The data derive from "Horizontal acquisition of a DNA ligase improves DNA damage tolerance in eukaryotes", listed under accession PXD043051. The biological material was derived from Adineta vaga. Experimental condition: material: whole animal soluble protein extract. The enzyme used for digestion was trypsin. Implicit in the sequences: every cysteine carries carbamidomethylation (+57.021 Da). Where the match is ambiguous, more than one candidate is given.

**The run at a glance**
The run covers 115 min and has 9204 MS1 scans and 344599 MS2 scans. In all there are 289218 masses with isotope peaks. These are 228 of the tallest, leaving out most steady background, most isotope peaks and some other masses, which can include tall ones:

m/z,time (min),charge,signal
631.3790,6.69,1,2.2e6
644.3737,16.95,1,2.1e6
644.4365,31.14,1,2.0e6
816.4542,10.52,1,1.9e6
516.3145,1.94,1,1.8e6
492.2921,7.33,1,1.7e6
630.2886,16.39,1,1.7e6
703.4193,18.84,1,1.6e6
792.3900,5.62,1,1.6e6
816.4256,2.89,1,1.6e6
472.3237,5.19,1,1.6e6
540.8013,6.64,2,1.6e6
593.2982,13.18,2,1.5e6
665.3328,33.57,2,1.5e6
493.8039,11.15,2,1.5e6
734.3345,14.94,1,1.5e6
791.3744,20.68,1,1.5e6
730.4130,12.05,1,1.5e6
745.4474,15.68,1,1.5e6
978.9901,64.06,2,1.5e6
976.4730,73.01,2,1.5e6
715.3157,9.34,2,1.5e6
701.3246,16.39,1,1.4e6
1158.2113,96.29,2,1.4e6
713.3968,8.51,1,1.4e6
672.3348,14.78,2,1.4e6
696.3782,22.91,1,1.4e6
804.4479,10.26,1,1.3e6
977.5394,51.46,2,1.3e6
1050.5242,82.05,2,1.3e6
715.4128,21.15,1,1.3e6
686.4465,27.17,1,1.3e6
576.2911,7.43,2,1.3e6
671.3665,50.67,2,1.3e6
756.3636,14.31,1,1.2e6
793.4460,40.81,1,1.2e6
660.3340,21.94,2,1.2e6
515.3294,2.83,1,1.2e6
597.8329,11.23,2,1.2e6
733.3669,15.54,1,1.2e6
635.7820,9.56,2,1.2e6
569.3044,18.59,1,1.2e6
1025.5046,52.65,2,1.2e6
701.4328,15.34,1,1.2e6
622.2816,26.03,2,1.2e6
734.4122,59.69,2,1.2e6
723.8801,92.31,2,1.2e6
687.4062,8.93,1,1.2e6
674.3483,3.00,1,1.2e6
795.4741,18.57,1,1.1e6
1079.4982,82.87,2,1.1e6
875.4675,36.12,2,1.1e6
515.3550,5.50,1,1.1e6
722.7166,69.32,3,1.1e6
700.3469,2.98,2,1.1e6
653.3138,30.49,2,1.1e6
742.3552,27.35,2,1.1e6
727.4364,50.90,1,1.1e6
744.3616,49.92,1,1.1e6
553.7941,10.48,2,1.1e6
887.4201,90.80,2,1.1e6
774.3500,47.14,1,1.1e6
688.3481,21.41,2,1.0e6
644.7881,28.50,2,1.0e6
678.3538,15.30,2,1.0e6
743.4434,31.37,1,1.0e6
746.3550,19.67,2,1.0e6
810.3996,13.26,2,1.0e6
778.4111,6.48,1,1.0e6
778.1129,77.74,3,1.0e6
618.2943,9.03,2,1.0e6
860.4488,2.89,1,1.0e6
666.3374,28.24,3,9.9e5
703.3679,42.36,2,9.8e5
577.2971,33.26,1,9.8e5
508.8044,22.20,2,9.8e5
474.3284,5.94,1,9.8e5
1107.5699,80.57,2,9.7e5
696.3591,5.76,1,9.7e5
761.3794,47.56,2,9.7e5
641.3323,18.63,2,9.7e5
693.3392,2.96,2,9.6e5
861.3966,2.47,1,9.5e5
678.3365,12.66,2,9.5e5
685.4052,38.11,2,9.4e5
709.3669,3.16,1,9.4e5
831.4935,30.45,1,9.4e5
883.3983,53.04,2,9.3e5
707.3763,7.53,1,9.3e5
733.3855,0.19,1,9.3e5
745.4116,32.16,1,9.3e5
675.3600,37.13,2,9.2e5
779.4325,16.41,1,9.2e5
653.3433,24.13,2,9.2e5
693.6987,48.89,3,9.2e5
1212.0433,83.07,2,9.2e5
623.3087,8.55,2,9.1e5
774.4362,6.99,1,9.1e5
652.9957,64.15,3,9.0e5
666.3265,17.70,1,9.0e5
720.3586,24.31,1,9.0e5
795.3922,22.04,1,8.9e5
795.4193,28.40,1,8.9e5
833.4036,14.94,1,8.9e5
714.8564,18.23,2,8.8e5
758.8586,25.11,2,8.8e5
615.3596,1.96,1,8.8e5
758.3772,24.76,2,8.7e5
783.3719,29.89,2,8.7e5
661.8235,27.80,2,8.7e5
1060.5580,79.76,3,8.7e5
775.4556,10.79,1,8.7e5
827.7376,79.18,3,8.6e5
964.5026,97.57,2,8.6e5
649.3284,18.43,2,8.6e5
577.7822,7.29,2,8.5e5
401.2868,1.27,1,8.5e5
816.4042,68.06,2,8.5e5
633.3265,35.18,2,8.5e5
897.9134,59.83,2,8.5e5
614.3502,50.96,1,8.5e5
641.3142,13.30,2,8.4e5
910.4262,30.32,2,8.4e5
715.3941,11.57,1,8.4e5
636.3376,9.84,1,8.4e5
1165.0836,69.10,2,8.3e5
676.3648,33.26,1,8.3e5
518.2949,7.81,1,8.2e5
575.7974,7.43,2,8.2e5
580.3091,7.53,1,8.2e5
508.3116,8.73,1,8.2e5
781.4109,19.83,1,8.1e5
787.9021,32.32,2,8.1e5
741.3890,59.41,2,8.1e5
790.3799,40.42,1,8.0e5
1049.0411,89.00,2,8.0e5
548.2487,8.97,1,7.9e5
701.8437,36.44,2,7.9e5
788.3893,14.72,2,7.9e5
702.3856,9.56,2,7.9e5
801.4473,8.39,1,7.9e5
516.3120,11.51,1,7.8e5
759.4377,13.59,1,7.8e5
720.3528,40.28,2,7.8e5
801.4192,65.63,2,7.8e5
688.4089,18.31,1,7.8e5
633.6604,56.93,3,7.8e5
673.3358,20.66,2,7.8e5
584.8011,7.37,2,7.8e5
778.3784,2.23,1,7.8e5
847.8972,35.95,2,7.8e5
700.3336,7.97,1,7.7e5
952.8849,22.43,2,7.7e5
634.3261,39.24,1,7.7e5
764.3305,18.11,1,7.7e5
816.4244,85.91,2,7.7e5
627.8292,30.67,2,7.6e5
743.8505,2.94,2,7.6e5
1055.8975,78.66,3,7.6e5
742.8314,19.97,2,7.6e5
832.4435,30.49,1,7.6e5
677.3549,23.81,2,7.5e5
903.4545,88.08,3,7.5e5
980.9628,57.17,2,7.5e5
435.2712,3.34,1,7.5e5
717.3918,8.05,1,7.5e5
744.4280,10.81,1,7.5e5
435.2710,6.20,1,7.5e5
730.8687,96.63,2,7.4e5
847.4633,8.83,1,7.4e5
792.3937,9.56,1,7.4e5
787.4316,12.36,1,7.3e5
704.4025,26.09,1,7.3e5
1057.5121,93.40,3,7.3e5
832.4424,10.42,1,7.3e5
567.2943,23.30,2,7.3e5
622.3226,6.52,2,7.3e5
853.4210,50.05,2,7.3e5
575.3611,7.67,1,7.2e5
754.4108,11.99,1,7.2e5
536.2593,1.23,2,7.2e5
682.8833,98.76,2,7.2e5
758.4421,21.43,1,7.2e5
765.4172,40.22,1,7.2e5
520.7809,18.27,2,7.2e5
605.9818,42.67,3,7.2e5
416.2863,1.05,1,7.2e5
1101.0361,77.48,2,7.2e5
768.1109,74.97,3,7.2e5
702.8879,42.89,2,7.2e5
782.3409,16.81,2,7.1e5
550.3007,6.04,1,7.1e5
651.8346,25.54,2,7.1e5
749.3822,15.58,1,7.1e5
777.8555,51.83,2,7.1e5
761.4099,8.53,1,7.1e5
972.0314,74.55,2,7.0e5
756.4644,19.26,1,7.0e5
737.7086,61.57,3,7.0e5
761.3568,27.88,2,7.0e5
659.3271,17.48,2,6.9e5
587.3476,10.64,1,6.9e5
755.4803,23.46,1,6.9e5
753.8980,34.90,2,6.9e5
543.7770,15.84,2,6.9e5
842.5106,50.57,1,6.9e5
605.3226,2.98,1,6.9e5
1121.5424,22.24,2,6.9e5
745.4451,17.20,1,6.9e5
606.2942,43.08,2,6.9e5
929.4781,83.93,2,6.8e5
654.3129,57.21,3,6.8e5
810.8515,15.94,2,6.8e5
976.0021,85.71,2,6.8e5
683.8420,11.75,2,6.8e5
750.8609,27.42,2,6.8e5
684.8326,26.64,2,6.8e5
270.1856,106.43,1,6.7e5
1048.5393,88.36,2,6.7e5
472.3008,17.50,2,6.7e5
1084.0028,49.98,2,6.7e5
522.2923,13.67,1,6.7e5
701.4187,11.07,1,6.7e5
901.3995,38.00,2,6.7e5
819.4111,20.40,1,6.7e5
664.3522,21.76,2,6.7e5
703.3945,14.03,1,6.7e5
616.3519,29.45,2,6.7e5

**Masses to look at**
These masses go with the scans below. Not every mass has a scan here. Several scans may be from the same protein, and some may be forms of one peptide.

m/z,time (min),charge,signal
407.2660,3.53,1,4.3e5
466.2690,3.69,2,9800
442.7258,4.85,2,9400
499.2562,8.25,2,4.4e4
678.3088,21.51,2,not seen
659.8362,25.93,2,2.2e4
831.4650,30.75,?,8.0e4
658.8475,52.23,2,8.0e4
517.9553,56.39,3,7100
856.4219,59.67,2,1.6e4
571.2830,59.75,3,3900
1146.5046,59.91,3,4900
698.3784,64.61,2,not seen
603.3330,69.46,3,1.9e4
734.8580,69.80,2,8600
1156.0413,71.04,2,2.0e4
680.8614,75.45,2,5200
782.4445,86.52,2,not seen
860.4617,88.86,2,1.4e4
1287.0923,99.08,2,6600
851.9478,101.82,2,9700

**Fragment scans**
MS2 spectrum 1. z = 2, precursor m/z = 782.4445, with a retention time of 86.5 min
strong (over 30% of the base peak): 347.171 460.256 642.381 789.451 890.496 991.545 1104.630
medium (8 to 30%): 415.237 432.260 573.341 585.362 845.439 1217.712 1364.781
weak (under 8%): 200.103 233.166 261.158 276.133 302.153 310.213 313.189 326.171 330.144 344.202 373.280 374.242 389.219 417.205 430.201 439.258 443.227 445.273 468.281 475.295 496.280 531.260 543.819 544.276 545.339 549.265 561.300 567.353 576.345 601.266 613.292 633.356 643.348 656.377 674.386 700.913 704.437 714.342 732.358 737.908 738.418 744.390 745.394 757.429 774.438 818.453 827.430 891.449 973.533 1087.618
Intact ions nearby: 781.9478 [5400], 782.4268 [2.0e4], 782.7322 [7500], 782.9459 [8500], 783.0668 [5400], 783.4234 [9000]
Identified fragments: {"y3 +LLK": 373.280, "y5 +PD": 585.362, "y6 +G": 642.381, "y7 +F": 789.451, "y8 +T": 890.496, "y9 +T": 991.545, "y9++": 496.280, "y10 +I": 1104.630, "y11 +I": 1217.712, "y12 +F": 1364.781, "b2 +AQ": 200.103, "b3 +F": 347.171, "b4 +I": 460.256, "b5 +I": 573.341, "b6 +T": 674.386, "y5-H2O": 567.353, "y9-H2O": 973.533, "y10-H2O++": 543.819, "y13-NH3++": 738.418, "b3-NH3": 330.144, "b4-NH3": 443.227, "b6-H2O": 656.377, "b7-H2O": 757.429, "a4": 432.260, "int FI-CO": 233.166, "int FI": 261.158, "int QF": 276.133, "int PDL": 326.171, "int FII": 374.242, "int QFI": 389.219, "int PDLL": 439.258, "int FIIT": 475.295}
Plausible peptides: {"AQFIITTFGPDLLK": "99%"}
Source protein: Structural maintenance of chromosomes protein (EDS130_LOCUS5762, A0A813TVX0, Adineta ricciae)

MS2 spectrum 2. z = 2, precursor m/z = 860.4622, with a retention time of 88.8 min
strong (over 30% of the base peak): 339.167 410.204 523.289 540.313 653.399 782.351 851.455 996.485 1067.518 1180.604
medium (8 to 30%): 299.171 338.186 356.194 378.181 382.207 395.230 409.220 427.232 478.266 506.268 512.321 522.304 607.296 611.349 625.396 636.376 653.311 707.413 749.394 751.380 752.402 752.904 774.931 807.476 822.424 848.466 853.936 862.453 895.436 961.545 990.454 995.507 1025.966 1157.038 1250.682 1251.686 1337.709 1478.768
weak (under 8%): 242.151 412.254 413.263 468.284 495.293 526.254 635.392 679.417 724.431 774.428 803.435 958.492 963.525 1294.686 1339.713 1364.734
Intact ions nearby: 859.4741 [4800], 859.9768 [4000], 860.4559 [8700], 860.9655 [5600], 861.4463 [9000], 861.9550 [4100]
Identified fragments: {"y3 +CAK": 378.181, "y5 +QF": 653.311, "y6 +E": 782.351, "y7 +I": 895.436, "y8 +T": 996.485, "y9 +A": 1067.518, "y10 +I": 1180.604, "y12 +AL": 1364.734, "y13 +N": 1478.768, "b2 +QL": 242.151, "b3 +N": 356.194, "b4 +A": 427.232, "b5 +L": 540.313, "b6 +I": 653.399, "b7 +A": 724.431, "b3-H2O": 338.186, "b3-NH3": 339.167, "b4-H2O": 409.220, "b4-NH3": 410.204, "b5-H2O": 522.304, "b5-NH3": 523.289, "b6-H2O": 635.392, "b6-NH3": 636.376, "b7-NH3": 707.413, "b8-H2O": 807.476, "a5": 512.321, "parent-H2O++": 851.455, "int LNA": 299.171, "int LNAL": 412.254}
Plausible peptides: {"QLNALIATIEQFCAK": "99%"}
Source protein: Structural maintenance of chromosomes protein (EDS130_LOCUS5762, A0A813TVX0, Adineta ricciae)

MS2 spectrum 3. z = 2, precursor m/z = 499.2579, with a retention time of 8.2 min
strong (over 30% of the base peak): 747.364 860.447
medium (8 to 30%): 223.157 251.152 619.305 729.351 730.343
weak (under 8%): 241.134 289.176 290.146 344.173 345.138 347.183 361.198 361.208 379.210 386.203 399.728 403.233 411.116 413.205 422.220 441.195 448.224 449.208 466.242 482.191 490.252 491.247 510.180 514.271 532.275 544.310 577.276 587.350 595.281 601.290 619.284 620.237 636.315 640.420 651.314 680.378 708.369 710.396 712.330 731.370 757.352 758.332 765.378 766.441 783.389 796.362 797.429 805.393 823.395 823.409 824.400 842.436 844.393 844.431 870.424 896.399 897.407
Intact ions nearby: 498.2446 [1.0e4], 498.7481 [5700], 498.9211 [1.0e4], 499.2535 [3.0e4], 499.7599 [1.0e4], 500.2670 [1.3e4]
Identified fragments: {"y2 +DR": 290.146, "y3 +L": 403.233, "y4 +E": 532.275, "y5 +S": 619.305, "y6 +Q": 747.364, "y7 +I": 860.447, "b2 +HI": 251.152, "b3 +Q": 379.210, "b4 +S": 466.242, "b5 +E": 595.281, "b6 +L": 708.369, "b7 +D": 823.395, "y3-NH3": 386.203, "y5-H2O": 601.290, "y6-H2O": 729.351, "y6-NH3": 730.343, "y7-H2O": 842.436, "b3-H2O": 361.198, "b5-H2O": 577.276, "b7-H2O": 805.393, "a2": 223.157, "a6": 680.378, "parent-H2O++": 490.252, "int QSE": 345.138}
Plausible peptides: {"HIQSELDR": "50%", "HLQSELDR": "50%"}
Source protein: Structural maintenance of chromosomes protein (EDS130_LOCUS5762, A0A813TVX0, Adineta ricciae)

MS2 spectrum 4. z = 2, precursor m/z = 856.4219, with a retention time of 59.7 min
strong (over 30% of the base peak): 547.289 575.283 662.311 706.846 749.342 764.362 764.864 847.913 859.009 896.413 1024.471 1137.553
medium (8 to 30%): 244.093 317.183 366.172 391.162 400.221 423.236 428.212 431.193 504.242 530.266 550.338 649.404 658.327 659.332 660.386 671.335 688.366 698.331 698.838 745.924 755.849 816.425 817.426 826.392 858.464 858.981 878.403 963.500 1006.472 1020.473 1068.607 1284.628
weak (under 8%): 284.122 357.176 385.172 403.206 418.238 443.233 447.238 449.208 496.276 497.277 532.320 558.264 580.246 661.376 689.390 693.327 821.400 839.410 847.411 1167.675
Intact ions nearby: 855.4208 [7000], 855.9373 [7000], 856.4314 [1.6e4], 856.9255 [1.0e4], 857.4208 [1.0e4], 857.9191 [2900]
Identified fragments: {"y3 +RDK": 418.238, "y4 +E": 547.289, "y5 +D": 662.311, "y6 +S": 749.342, "y7 +F": 896.413, "y8 +Q": 1024.471, "y9 +L": 1137.553, "y10 +F": 1284.628, "y11++ +Q": 706.846, "y12++ +D": 764.362, "b4": 428.212, "b5 +F": 575.283, "b6 +L": 688.366, "b7 +Q": 816.425, "b8 +F": 963.500, "y7-H2O": 878.403, "y11-NH3++": 698.331, "y12-NH3++": 755.849, "b6-NH3": 671.335, "a4": 400.221, "parent-H2O++": 847.411, "parent-NH3++": 847.913, "int DQ": 244.093, "int LDQ": 357.176, "int DQF": 391.162, "y11-NH3++ iso1": 698.838, "y12++ iso1": 764.864}
Plausible peptides: {"ALDQFLQFSDERDK": "99%"}
Source protein: Structural maintenance of chromosomes protein (EDS130_LOCUS5762, A0A813TVX0, Adineta ricciae)

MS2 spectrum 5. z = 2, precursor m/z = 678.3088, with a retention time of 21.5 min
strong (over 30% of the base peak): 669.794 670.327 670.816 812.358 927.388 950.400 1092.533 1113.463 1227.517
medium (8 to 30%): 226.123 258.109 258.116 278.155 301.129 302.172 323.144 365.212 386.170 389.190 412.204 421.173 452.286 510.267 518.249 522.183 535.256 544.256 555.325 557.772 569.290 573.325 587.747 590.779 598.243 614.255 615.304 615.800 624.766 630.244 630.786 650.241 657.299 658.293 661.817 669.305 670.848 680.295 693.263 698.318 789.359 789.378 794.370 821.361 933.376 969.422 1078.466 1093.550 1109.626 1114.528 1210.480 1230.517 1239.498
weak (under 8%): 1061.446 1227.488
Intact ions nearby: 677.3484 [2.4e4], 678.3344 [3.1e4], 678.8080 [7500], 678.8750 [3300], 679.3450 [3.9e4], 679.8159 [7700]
Identified fragments: {"y2 +MK": 278.155, "y4 +EQ": 535.256, "y5 +Y": 698.318, "y6 +N": 812.358, "y7 +D": 927.388, "y8 +W": 1113.463, "y9 +N": 1227.517, "y9++": 614.255, "b4": 544.256, "b5 +N": 658.293, "b6 +Y": 821.361, "b7 +E": 950.400, "b8 +Q": 1078.466, "y3-NH3": 389.190, "y5-H2O": 680.295, "y9-NH3": 1210.480, "b2-NH3": 226.123, "b3-NH3": 412.204, "b7-NH3": 933.376, "b8-NH3": 1061.446, "parent-H2O++": 669.305, "parent-NH3++": 669.794, "int EQ": 258.109, "int NW": 301.129, "int YEQ": 421.173, "int DNYE": 522.183}
Plausible peptides: {"KNWDNYEQMK": "99%"}
Source protein: Structural maintenance of chromosomes protein (EDS130_LOCUS5762, A0A813TVX0, Adineta ricciae)

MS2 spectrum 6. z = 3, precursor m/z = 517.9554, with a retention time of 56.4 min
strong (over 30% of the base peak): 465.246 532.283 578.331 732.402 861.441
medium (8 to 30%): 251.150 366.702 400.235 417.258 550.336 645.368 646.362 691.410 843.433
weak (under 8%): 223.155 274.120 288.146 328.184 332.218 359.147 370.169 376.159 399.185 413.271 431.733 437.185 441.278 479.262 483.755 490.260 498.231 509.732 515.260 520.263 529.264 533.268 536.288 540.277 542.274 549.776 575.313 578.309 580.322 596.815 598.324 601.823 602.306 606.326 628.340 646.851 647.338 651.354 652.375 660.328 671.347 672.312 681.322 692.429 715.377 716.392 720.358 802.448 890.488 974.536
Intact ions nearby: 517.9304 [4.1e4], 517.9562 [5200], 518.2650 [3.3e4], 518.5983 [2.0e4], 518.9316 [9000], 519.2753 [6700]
Identified fragments: {"y3 +NKR": 417.258, "y4 +D": 532.283, "y5 +L": 645.368, "y6 +S": 732.402, "y6++": 366.702, "y7 +E": 861.441, "y8 +I": 974.536, "y10++ +DL": 601.823, "y11++ +V": 651.354, "b2 +HI": 251.150, "b4 +VD": 465.246, "b5 +L": 578.331, "b6 +I": 691.410, "y3-NH3": 400.235, "y4-NH3": 515.260, "y5-NH3": 628.340, "y6-NH3": 715.377, "y7-H2O": 843.433, "y8-NH3++": 479.262, "b7-H2O": 802.448, "a2": 223.155, "a5": 550.336}
Plausible peptides: {"HIVDLIESLDNKR": "99%"}
Source protein: Structural maintenance of chromosomes protein (EDS130_LOCUS5762, A0A813TVX0, Adineta ricciae)

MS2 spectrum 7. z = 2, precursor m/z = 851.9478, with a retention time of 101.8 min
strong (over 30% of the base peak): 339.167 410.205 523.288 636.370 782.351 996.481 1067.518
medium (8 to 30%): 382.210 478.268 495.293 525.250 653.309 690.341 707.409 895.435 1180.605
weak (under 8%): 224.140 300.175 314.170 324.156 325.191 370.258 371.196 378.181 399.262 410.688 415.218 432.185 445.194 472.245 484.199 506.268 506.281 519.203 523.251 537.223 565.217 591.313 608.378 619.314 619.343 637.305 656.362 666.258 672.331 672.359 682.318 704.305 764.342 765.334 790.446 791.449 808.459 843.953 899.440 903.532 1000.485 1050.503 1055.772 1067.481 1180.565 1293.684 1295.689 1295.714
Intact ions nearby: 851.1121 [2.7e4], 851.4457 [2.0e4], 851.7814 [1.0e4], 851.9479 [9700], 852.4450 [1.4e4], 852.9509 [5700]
Compared with scan 2, this peptide measures about 17.03 Da lighter. Shared peaks include that scan's y3, y5, y6, y7, y8, y9 and y10. Moved by the same mass: scan 2's b3 to 339.167, b4 to 410.205, b5 to 523.288, b6 to 636.370, b7 to 707.409.
Identified fragments: {"y3 +CAK": 378.181, "y4 +F": 525.250, "y5 +Q": 653.309, "y6 +E": 782.351, "y7 +I": 895.435, "y8 +T": 996.481, "y9 +A": 1067.518, "y10 +I": 1180.605, "y11 +L": 1293.684, "b3 +[-17.0265]-QLN": 339.167, "b4 +A": 410.205, "b5 +L": 523.288, "b6 +I": 636.370, "b7 +A": 707.409, "b8 +T": 808.459, "y6-H2O": 764.342, "y9-NH3": 1050.503, "b6-NH3": 619.343, "b8-H2O": 790.446, "b9-H2O": 903.532, "a4": 382.210, "a5": 495.293, "a6": 608.378, "int IEQ": 371.196, "int LIAT": 399.262, "int ATIE": 415.218}
Plausible peptides: {"[-17.0265]-QLNALIATIEQFCAK": "99%"}
Source protein: Structural maintenance of chromosomes protein (EDS130_LOCUS5762, A0A813TVX0, Adineta ricciae)

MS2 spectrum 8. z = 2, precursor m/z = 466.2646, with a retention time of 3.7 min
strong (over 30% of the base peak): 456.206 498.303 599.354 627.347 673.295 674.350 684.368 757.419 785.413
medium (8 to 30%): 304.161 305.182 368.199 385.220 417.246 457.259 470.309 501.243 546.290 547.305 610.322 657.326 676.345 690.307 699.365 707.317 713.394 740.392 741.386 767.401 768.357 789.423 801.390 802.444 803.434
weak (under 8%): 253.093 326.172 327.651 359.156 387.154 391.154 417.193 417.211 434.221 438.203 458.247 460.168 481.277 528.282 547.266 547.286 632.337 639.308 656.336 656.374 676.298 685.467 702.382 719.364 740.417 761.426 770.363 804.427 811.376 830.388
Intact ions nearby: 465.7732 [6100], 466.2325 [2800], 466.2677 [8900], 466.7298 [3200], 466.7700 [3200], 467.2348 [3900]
Identified fragments: {"y3 +GTK": 305.182, "y4 +E": 434.221, "y5 +L": 547.305, "y6 +E": 676.345, "b3 +RVE": 385.220, "b4 +L": 498.303, "b5 +E": 627.347, "b6 +G": 684.368, "b7 +T": 785.413, "y4-NH3": 417.193, "y7-H2O": 757.419, "b3-NH3": 368.199, "b4-NH3": 481.277, "b5-NH3": 610.322, "b7-H2O": 767.401, "a4": 470.309, "a5": 599.354, "a6": 656.374, "parent-H2O++": 457.259}
Plausible peptides: {"RVELEGTK": "90%"}
Source protein: Structural maintenance of chromosomes protein (EDS130_LOCUS5762, A0A813TVX0, Adineta ricciae)

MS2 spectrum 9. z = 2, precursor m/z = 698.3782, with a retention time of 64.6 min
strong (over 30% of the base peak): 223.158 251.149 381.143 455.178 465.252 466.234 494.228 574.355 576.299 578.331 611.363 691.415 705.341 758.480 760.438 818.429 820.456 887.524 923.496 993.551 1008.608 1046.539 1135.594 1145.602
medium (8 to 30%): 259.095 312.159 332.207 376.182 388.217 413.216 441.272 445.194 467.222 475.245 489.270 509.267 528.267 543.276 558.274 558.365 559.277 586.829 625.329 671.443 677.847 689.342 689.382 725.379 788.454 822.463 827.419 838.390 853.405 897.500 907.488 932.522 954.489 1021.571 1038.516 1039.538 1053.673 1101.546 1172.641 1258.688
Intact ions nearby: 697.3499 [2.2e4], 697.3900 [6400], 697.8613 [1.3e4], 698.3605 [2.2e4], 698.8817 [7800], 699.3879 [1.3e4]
Relative to scan 6, this peptide measures about 156.10 Da lighter. Recurring here: that scan's b2, b5 and b6. Moved by the same mass: that scan's y4 to 376.182 (y3 here), y5 to 489.270 (y4 here), y6 to 576.299 (y5 here), y7 to 705.341 (y6 here), y8 to 818.429 (y7 here).
Identified fragments: {"y3 +DNK": 376.182, "y4 +L": 489.270, "y5 +S": 576.299, "y6 +E": 705.341, "y7 +I": 818.429, "y9 +DL": 1046.539, "y10 +V": 1145.602, "y11 +I": 1258.688, "b2 +HI": 251.149, "b5 +VDL": 578.331, "b6 +I": 691.415, "b7 +E": 820.456, "b8 +S": 907.488, "b10 +LD": 1135.594, "b11++ +N": 625.329, "y5-NH3": 559.277, "b3-H2O": 332.207, "a2": 223.158, "int IVDL": 441.272, "int ESLD": 445.194}
Plausible peptides: {"HIVDLIESLDNK": "99%"}
Source protein: Structural maintenance of chromosomes protein (EDS130_LOCUS5762, A0A813TVX0, Adineta ricciae)

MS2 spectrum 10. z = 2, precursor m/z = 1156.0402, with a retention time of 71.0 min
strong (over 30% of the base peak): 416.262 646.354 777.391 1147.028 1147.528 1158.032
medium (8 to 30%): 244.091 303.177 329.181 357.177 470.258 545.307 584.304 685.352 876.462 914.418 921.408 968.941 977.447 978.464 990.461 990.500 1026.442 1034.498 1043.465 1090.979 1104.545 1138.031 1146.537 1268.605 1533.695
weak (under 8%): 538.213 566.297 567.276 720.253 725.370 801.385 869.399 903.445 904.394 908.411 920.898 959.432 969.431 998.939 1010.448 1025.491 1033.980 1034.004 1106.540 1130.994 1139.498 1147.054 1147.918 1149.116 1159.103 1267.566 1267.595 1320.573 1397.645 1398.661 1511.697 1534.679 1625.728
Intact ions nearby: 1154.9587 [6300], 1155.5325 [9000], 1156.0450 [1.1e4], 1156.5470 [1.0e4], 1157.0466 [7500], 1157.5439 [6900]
Identified fragments: no assignments
Plausible peptides: unknown

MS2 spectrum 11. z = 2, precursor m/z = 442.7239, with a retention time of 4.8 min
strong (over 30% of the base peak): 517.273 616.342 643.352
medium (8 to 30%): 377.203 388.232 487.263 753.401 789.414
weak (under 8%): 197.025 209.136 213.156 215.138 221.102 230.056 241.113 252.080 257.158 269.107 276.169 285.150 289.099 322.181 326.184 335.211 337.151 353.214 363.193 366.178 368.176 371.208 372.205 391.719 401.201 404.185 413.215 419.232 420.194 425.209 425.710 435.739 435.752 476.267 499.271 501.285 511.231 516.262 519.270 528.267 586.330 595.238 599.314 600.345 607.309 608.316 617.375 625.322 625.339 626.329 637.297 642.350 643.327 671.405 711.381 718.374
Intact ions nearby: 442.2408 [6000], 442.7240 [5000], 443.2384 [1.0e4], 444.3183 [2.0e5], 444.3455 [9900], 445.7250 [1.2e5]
Identified fragments: {"y3 +NVR": 388.232, "y4 +E": 517.273, "y5 +V": 616.342, "y6 +H": 753.401, "y6++": 377.203, "b2 +MH": 269.107, "b3 +V": 368.176, "y2-NH3": 257.158, "y3-NH3": 371.208, "y5-NH3": 599.314, "a2": 241.113, "int HVE": 366.178}
Plausible peptides: {"MHVENVR": "95%"}
Source protein: Structural maintenance of chromosomes protein (EDS130_LOCUS5762, A0A813TVX0, Adineta ricciae)

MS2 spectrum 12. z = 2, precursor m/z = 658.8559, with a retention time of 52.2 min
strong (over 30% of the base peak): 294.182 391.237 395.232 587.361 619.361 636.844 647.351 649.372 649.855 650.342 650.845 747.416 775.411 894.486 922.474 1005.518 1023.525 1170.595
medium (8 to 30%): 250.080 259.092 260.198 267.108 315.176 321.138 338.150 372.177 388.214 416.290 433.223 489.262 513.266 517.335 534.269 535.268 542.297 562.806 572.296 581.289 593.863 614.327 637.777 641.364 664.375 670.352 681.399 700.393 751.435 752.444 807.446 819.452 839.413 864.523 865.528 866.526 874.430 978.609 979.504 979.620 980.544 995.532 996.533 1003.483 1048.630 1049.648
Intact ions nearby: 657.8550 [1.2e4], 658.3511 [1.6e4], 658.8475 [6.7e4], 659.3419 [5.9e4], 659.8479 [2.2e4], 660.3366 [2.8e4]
Identified fragments: {"y2 +FK": 294.182, "y3 +T": 395.232, "y4 +F": 542.297, "y5 +Q": 670.352, "b3 +RFE": 433.223, "b4 +T": 534.269, "b5 +I": 647.351, "b6 +Q": 775.411, "b6++": 388.214, "b7 +F": 922.474, "b8 +T": 1023.525, "b9 +F": 1170.595, "y8-H2O": 995.532, "y9-NH3++": 572.296, "b5-H2O++": 315.176, "b8-H2O": 1005.518, "a5": 619.361, "a6": 747.416, "a7": 894.486, "parent-H2O++": 649.855, "parent-NH3++": 650.342, "parent-NH3++ iso1": 650.845}
Plausible peptides: {"RFETIQFTFK": "99%"}
Source protein: Structural maintenance of chromosomes protein (EDS130_LOCUS5762, A0A813TVX0, Adineta ricciae)
Probable second peptide in the scan: EHALLAYTLGVK, 2+, precursor 657.88. Ions: b2 267.108, y4 416.290, y5 517.335, y7 751.435, y8 864.523

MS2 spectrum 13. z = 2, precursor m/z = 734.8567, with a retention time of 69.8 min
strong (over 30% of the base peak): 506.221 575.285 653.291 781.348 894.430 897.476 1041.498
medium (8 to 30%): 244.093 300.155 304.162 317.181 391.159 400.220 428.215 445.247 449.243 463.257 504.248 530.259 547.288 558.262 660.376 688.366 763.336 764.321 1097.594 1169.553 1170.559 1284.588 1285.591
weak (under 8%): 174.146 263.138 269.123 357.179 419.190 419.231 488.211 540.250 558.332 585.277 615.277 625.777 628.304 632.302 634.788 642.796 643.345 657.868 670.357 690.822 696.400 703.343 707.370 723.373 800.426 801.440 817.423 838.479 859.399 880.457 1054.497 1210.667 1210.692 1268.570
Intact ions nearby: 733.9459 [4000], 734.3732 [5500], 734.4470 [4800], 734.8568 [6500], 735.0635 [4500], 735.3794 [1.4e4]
Relative to scan 4, the neutral mass is about 243.13 Da lighter. Shared peaks include that scan's b4, b5 and b6. Moved by the same mass: scan 4's y4 to 304.162 (y2 here), y5 to 419.190 (y3 here), y6 to 506.221 (y4 here), y7 to 653.291 (y5 here), y8 to 781.348 (y6 here).
Identified fragments: {"y2 +ER": 304.162, "y3 +D": 419.190, "y4 +S": 506.221, "y5 +F": 653.291, "y6 +Q": 781.348, "y7 +L": 894.430, "y8 +F": 1041.498, "y9 +Q": 1169.553, "y9++": 585.277, "y10 +D": 1284.588, "y10++": 642.796, "b3 +ALD": 300.155, "b4 +Q": 428.215, "b5 +F": 575.285, "b6 +L": 688.366, "y4-H2O": 488.211, "y6-H2O": 763.336, "y6-NH3": 764.321, "y11-NH3++": 690.822, "b5-NH3": 558.262, "b6-H2O": 670.357, "a4": 400.220, "a5": 547.288, "a6": 660.376, "int DQ": 244.093, "int LDQ": 357.179, "int DQF": 391.159, "int LDQF": 504.248, "y9 iso1": 1170.559, "y10 iso1": 1285.591}
Plausible peptides: {"ALDQFLQFSDER": "99%"}
Source protein: Structural maintenance of chromosomes protein (EDS130_LOCUS5762, A0A813TVX0, Adineta ricciae)

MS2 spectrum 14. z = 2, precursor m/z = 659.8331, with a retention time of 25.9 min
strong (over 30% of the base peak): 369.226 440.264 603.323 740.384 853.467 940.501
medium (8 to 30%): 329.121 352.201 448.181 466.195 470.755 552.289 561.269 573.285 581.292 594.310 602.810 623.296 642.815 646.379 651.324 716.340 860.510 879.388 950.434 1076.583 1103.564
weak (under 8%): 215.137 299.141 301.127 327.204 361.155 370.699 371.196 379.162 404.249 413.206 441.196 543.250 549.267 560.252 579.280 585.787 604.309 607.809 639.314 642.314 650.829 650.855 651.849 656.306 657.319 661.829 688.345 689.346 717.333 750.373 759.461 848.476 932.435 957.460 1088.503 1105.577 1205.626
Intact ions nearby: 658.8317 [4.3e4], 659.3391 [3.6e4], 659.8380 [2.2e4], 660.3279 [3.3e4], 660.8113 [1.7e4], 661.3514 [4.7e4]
Identified fragments: {"y3 +PPR": 369.226, "y4 +A": 440.264, "y5 +Y": 603.323, "y6 +H": 740.384, "y6++": 370.699, "y7 +I": 853.467, "y8 +S": 940.501, "y8++": 470.755, "y9 +Y": 1103.564, "y9++": 552.289, "y10++ +T": 602.810, "b3 +NTY": 379.162, "b4 +S": 466.195, "b5 +I": 579.280, "b6 +H": 716.340, "b7 +Y": 879.388, "b8 +A": 950.434, "y3-NH3": 352.201, "b3-H2O": 361.155, "b4-H2O": 448.181, "b5-H2O": 561.269, "b8-H2O": 932.435, "a6": 688.345, "parent-H2O++": 650.829, "parent-NH3++": 651.324}
Plausible peptides: {"NTYSIHYAPPR": "99%"}
Source protein: Choline monooxygenase, chloroplastic (XAT740_LOCUS48522, A0A816BB37, Adineta ricciae)

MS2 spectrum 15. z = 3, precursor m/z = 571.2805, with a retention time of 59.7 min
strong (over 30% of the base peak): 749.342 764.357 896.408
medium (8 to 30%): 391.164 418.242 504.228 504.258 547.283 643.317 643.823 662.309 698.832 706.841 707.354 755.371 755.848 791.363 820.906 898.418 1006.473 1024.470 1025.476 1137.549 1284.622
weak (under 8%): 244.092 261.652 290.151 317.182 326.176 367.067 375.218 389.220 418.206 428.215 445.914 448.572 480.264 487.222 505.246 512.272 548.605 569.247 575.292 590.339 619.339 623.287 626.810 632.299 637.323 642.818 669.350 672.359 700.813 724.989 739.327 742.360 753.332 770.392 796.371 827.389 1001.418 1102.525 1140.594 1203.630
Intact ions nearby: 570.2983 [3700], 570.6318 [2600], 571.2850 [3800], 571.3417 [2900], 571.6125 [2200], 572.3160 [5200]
The same neutral mass as scan 4, at another charge and at about the same time. The peaks in common include scan 4's y5, y6, y7, y8, y9, y10, y11++ and y12++.
Identified fragments: {"y3 +RDK": 418.242, "y4 +E": 547.283, "y5 +D": 662.309, "y6 +S": 749.342, "y7 +F": 896.408, "y8 +Q": 1024.470, "y9 +L": 1137.549, "y10 +F": 1284.622, "y10++": 642.818, "y11++ +Q": 706.841, "y12++ +D": 764.357, "y13++ +L": 820.906, "b4": 428.215, "b5 +F": 575.292, "y8-H2O": 1006.473, "y8-NH3++": 504.228, "y12-NH3++": 755.848, "int DQ": 244.092, "int QFL": 389.220, "int DQF": 391.164, "y10++ iso1": 643.317, "y10++ iso2": 643.823, "y8 iso1": 1025.476}
Plausible peptides: {"ALDQFLQFSDERDK": "99%"}
Source protein: Structural maintenance of chromosomes protein (EDS130_LOCUS5762, A0A813TVX0, Adineta ricciae)

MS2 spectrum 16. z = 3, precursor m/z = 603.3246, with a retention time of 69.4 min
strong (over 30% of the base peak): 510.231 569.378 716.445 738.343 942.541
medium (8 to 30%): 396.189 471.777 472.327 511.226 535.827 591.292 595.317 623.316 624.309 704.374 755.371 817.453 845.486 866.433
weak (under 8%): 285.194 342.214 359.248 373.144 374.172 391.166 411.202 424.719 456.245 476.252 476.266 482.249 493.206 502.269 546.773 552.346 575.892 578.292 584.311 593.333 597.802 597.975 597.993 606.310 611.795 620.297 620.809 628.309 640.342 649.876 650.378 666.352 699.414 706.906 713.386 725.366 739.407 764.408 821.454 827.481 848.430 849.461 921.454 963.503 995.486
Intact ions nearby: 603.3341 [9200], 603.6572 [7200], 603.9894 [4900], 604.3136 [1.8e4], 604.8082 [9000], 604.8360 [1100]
Identified fragments: no assignments
Plausible peptides: unassigned

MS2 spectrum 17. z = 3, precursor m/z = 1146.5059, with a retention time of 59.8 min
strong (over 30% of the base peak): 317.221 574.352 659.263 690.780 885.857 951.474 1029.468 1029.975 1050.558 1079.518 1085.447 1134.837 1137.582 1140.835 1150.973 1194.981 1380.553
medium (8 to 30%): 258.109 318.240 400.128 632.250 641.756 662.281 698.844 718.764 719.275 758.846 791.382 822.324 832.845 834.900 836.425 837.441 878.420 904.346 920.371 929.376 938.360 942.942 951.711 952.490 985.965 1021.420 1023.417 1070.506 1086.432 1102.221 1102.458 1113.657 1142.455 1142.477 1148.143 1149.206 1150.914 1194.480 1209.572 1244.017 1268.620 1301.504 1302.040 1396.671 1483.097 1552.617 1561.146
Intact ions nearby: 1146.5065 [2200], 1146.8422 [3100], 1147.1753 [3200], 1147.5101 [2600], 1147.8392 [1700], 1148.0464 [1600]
Identified fragments: {"y3 +GIK": 317.221, "y6 +TGV": 574.352, "y9 +DDF": 951.474, "y10 +V": 1050.558, "y11 +S": 1137.582, "y12 +M": 1268.620, "y13 +Q": 1396.671, "y13++": 698.844, "y15++ +GQ": 791.382, "y16++ +S": 834.900, "y17++ +S": 878.420, "y19++ +SQ": 985.965, "y20++ +S": 1029.468, "b6": 659.263, "b7 +Y": 822.324, "b12": 1380.553, "b12++": 690.780, "b19++": 1021.420, "b20++ +Q": 1085.447, "b21++ +M": 1150.973, "b22++ +S": 1194.480, "b23++ +V": 1244.017, "b27++": 1483.097, "b29++ +GV": 1561.146, "y21-NH3++": 1070.506, "b11-H2O++": 632.250, "b15-H2O++": 832.845, "b17-NH3++": 920.371, "b21-NH3++": 1142.455, "b29-NH3++": 1552.617, "parent-NH3+++": 1140.835, "int EQ": 258.109, "y20++ iso1": 1029.975, "b22++ iso1": 1194.981}
Plausible peptides: {"KGDNEDYDSEQVSSQSSGQQMSVDDFTGVGIK": "99%"}
Source protein: Structural maintenance of chromosomes protein (EDS130_LOCUS5762, A0A813TVX0, Adineta ricciae)

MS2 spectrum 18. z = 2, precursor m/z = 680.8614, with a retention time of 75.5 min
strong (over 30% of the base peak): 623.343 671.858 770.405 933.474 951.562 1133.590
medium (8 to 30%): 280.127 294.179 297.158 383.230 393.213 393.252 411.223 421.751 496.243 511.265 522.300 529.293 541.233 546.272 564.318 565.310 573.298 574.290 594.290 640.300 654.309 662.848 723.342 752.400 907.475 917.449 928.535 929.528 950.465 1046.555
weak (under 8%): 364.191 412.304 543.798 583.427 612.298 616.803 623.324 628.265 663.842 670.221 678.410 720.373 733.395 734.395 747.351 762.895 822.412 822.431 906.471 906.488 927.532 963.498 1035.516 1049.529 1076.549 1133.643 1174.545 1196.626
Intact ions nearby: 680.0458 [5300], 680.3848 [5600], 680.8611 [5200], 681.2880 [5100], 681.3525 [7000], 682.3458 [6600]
Identified fragments: {"y2 +FK": 294.179, "y3 +V": 393.252, "y4 +E": 522.300, "y5 +T": 623.343, "y6 +F": 770.405, "y7 +Y": 933.474, "y8 +L": 1046.555, "y9 +S": 1133.590, "y6-H2O": 752.400, "b3-H2O": 297.158, "b4-NH3": 411.223, "b5-H2O": 573.298, "b5-NH3": 574.290, "b6-H2O": 720.373, "b7-NH3": 822.412, "b8-H2O": 950.465, "b9-H2O": 1049.529, "parent-H2O++": 671.858, "int YFTE": 541.233}
Plausible peptides: {"QVSLYFTEVFK": "99%"}
Source protein: Structural maintenance of chromosomes protein (EDS130_LOCUS5762, A0A813TVX0, Adineta ricciae)

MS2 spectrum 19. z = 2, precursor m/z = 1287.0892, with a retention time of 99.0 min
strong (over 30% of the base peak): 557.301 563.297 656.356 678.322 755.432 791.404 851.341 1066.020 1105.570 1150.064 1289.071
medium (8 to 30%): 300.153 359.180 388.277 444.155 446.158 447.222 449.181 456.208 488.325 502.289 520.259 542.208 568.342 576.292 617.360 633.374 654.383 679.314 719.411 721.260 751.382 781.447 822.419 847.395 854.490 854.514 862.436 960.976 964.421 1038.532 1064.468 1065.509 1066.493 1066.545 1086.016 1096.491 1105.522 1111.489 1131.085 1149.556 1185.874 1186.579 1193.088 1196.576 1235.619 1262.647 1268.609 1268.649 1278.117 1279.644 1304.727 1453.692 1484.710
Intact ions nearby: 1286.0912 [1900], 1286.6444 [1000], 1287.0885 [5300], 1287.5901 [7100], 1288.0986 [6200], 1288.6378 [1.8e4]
Identified fragments: {"y4": 563.297, "y5 +D": 678.322, "y6 +L": 791.404, "y7 +A": 862.436, "y9 +DQ": 1105.522, "y17++": 1065.509, "y19++ +PA": 1149.556, "b4": 444.155, "b7 +PFY": 851.341, "b8 +L": 964.421, "b9 +F": 1111.489, "int ALD": 300.153, "y19++ iso1": 1150.064}
Plausible peptides: {"CDPAPFYLFDEIDQALDPQYR": "99%"}
Source protein: Structural maintenance of chromosomes protein (EDS130_LOCUS5762, A0A813TVX0, Adineta ricciae)

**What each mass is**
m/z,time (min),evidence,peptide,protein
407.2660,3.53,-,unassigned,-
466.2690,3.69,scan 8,RVELEGTK,Structural maintenance of chromosomes protein (A0A813TVX0)
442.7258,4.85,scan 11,MHVENVR,Structural maintenance of chromosomes protein (A0A813TVX0)
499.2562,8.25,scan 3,HIQSELDR (I or L uncertain),Structural maintenance of chromosomes protein (A0A813TVX0)
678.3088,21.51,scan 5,KNWDNYEQMK,Structural maintenance of chromosomes protein (A0A813TVX0)
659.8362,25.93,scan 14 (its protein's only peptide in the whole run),NTYSIHYAPPR,"Choline monooxygenase, chloroplastic (A0A816BB37) (rests on one peptide)"
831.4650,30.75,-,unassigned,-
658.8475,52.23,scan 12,RFETIQFTFK,Structural maintenance of chromosomes protein (A0A813TVX0)
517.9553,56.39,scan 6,HIVDLIESLDNKR,Structural maintenance of chromosomes protein (A0A813TVX0)
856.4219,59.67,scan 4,ALDQFLQFSDERDK,Structural maintenance of chromosomes protein (A0A813TVX0)
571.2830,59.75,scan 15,ALDQFLQFSDERDK,Structural maintenance of chromosomes protein (A0A813TVX0)
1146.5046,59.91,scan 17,KGDNEDYDSEQVSSQSSGQQMSVDDFTGVGIK,Structural maintenance of chromosomes protein (A0A813TVX0)
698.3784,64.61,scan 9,HIVDLIESLDNK,Structural maintenance of chromosomes protein (A0A813TVX0)
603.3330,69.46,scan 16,unassigned,-
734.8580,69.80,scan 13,ALDQFLQFSDER,Structural maintenance of chromosomes protein (A0A813TVX0)
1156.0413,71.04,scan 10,unassigned,-
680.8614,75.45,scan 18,QVSLYFTEVFK,Structural maintenance of chromosomes protein (A0A813TVX0)
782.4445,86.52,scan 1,AQFIITTFGPDLLK,Structural maintenance of chromosomes protein (A0A813TVX0)
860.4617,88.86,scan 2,QLNALIATIEQFCAK,Structural maintenance of chromosomes protein (A0A813TVX0)
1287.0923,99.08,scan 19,CDPAPFYLFDEIDQALDPQYR,Structural maintenance of chromosomes protein (A0A813TVX0)
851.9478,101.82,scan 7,[-17.0265]-QLNALIATIEQFCAK,Structural maintenance of chromosomes protein (A0A813TVX0)

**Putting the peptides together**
- Scans 1, 2, 3, 4, 5, 6, 7, 8, 9, 11, 12, 13, 15, 17, 18 and 19: 14 peptides of Structural maintenance of chromosomes protein (EDS130_LOCUS5762, A0A813TVX0, Adineta ricciae). These scans cover residues 726-735, 740-747, 758-772, 817-824, 849-855, 984-997, 1011-1043, 1057-1088, 1123-1143 and 1157-1170 of its 1219 residues.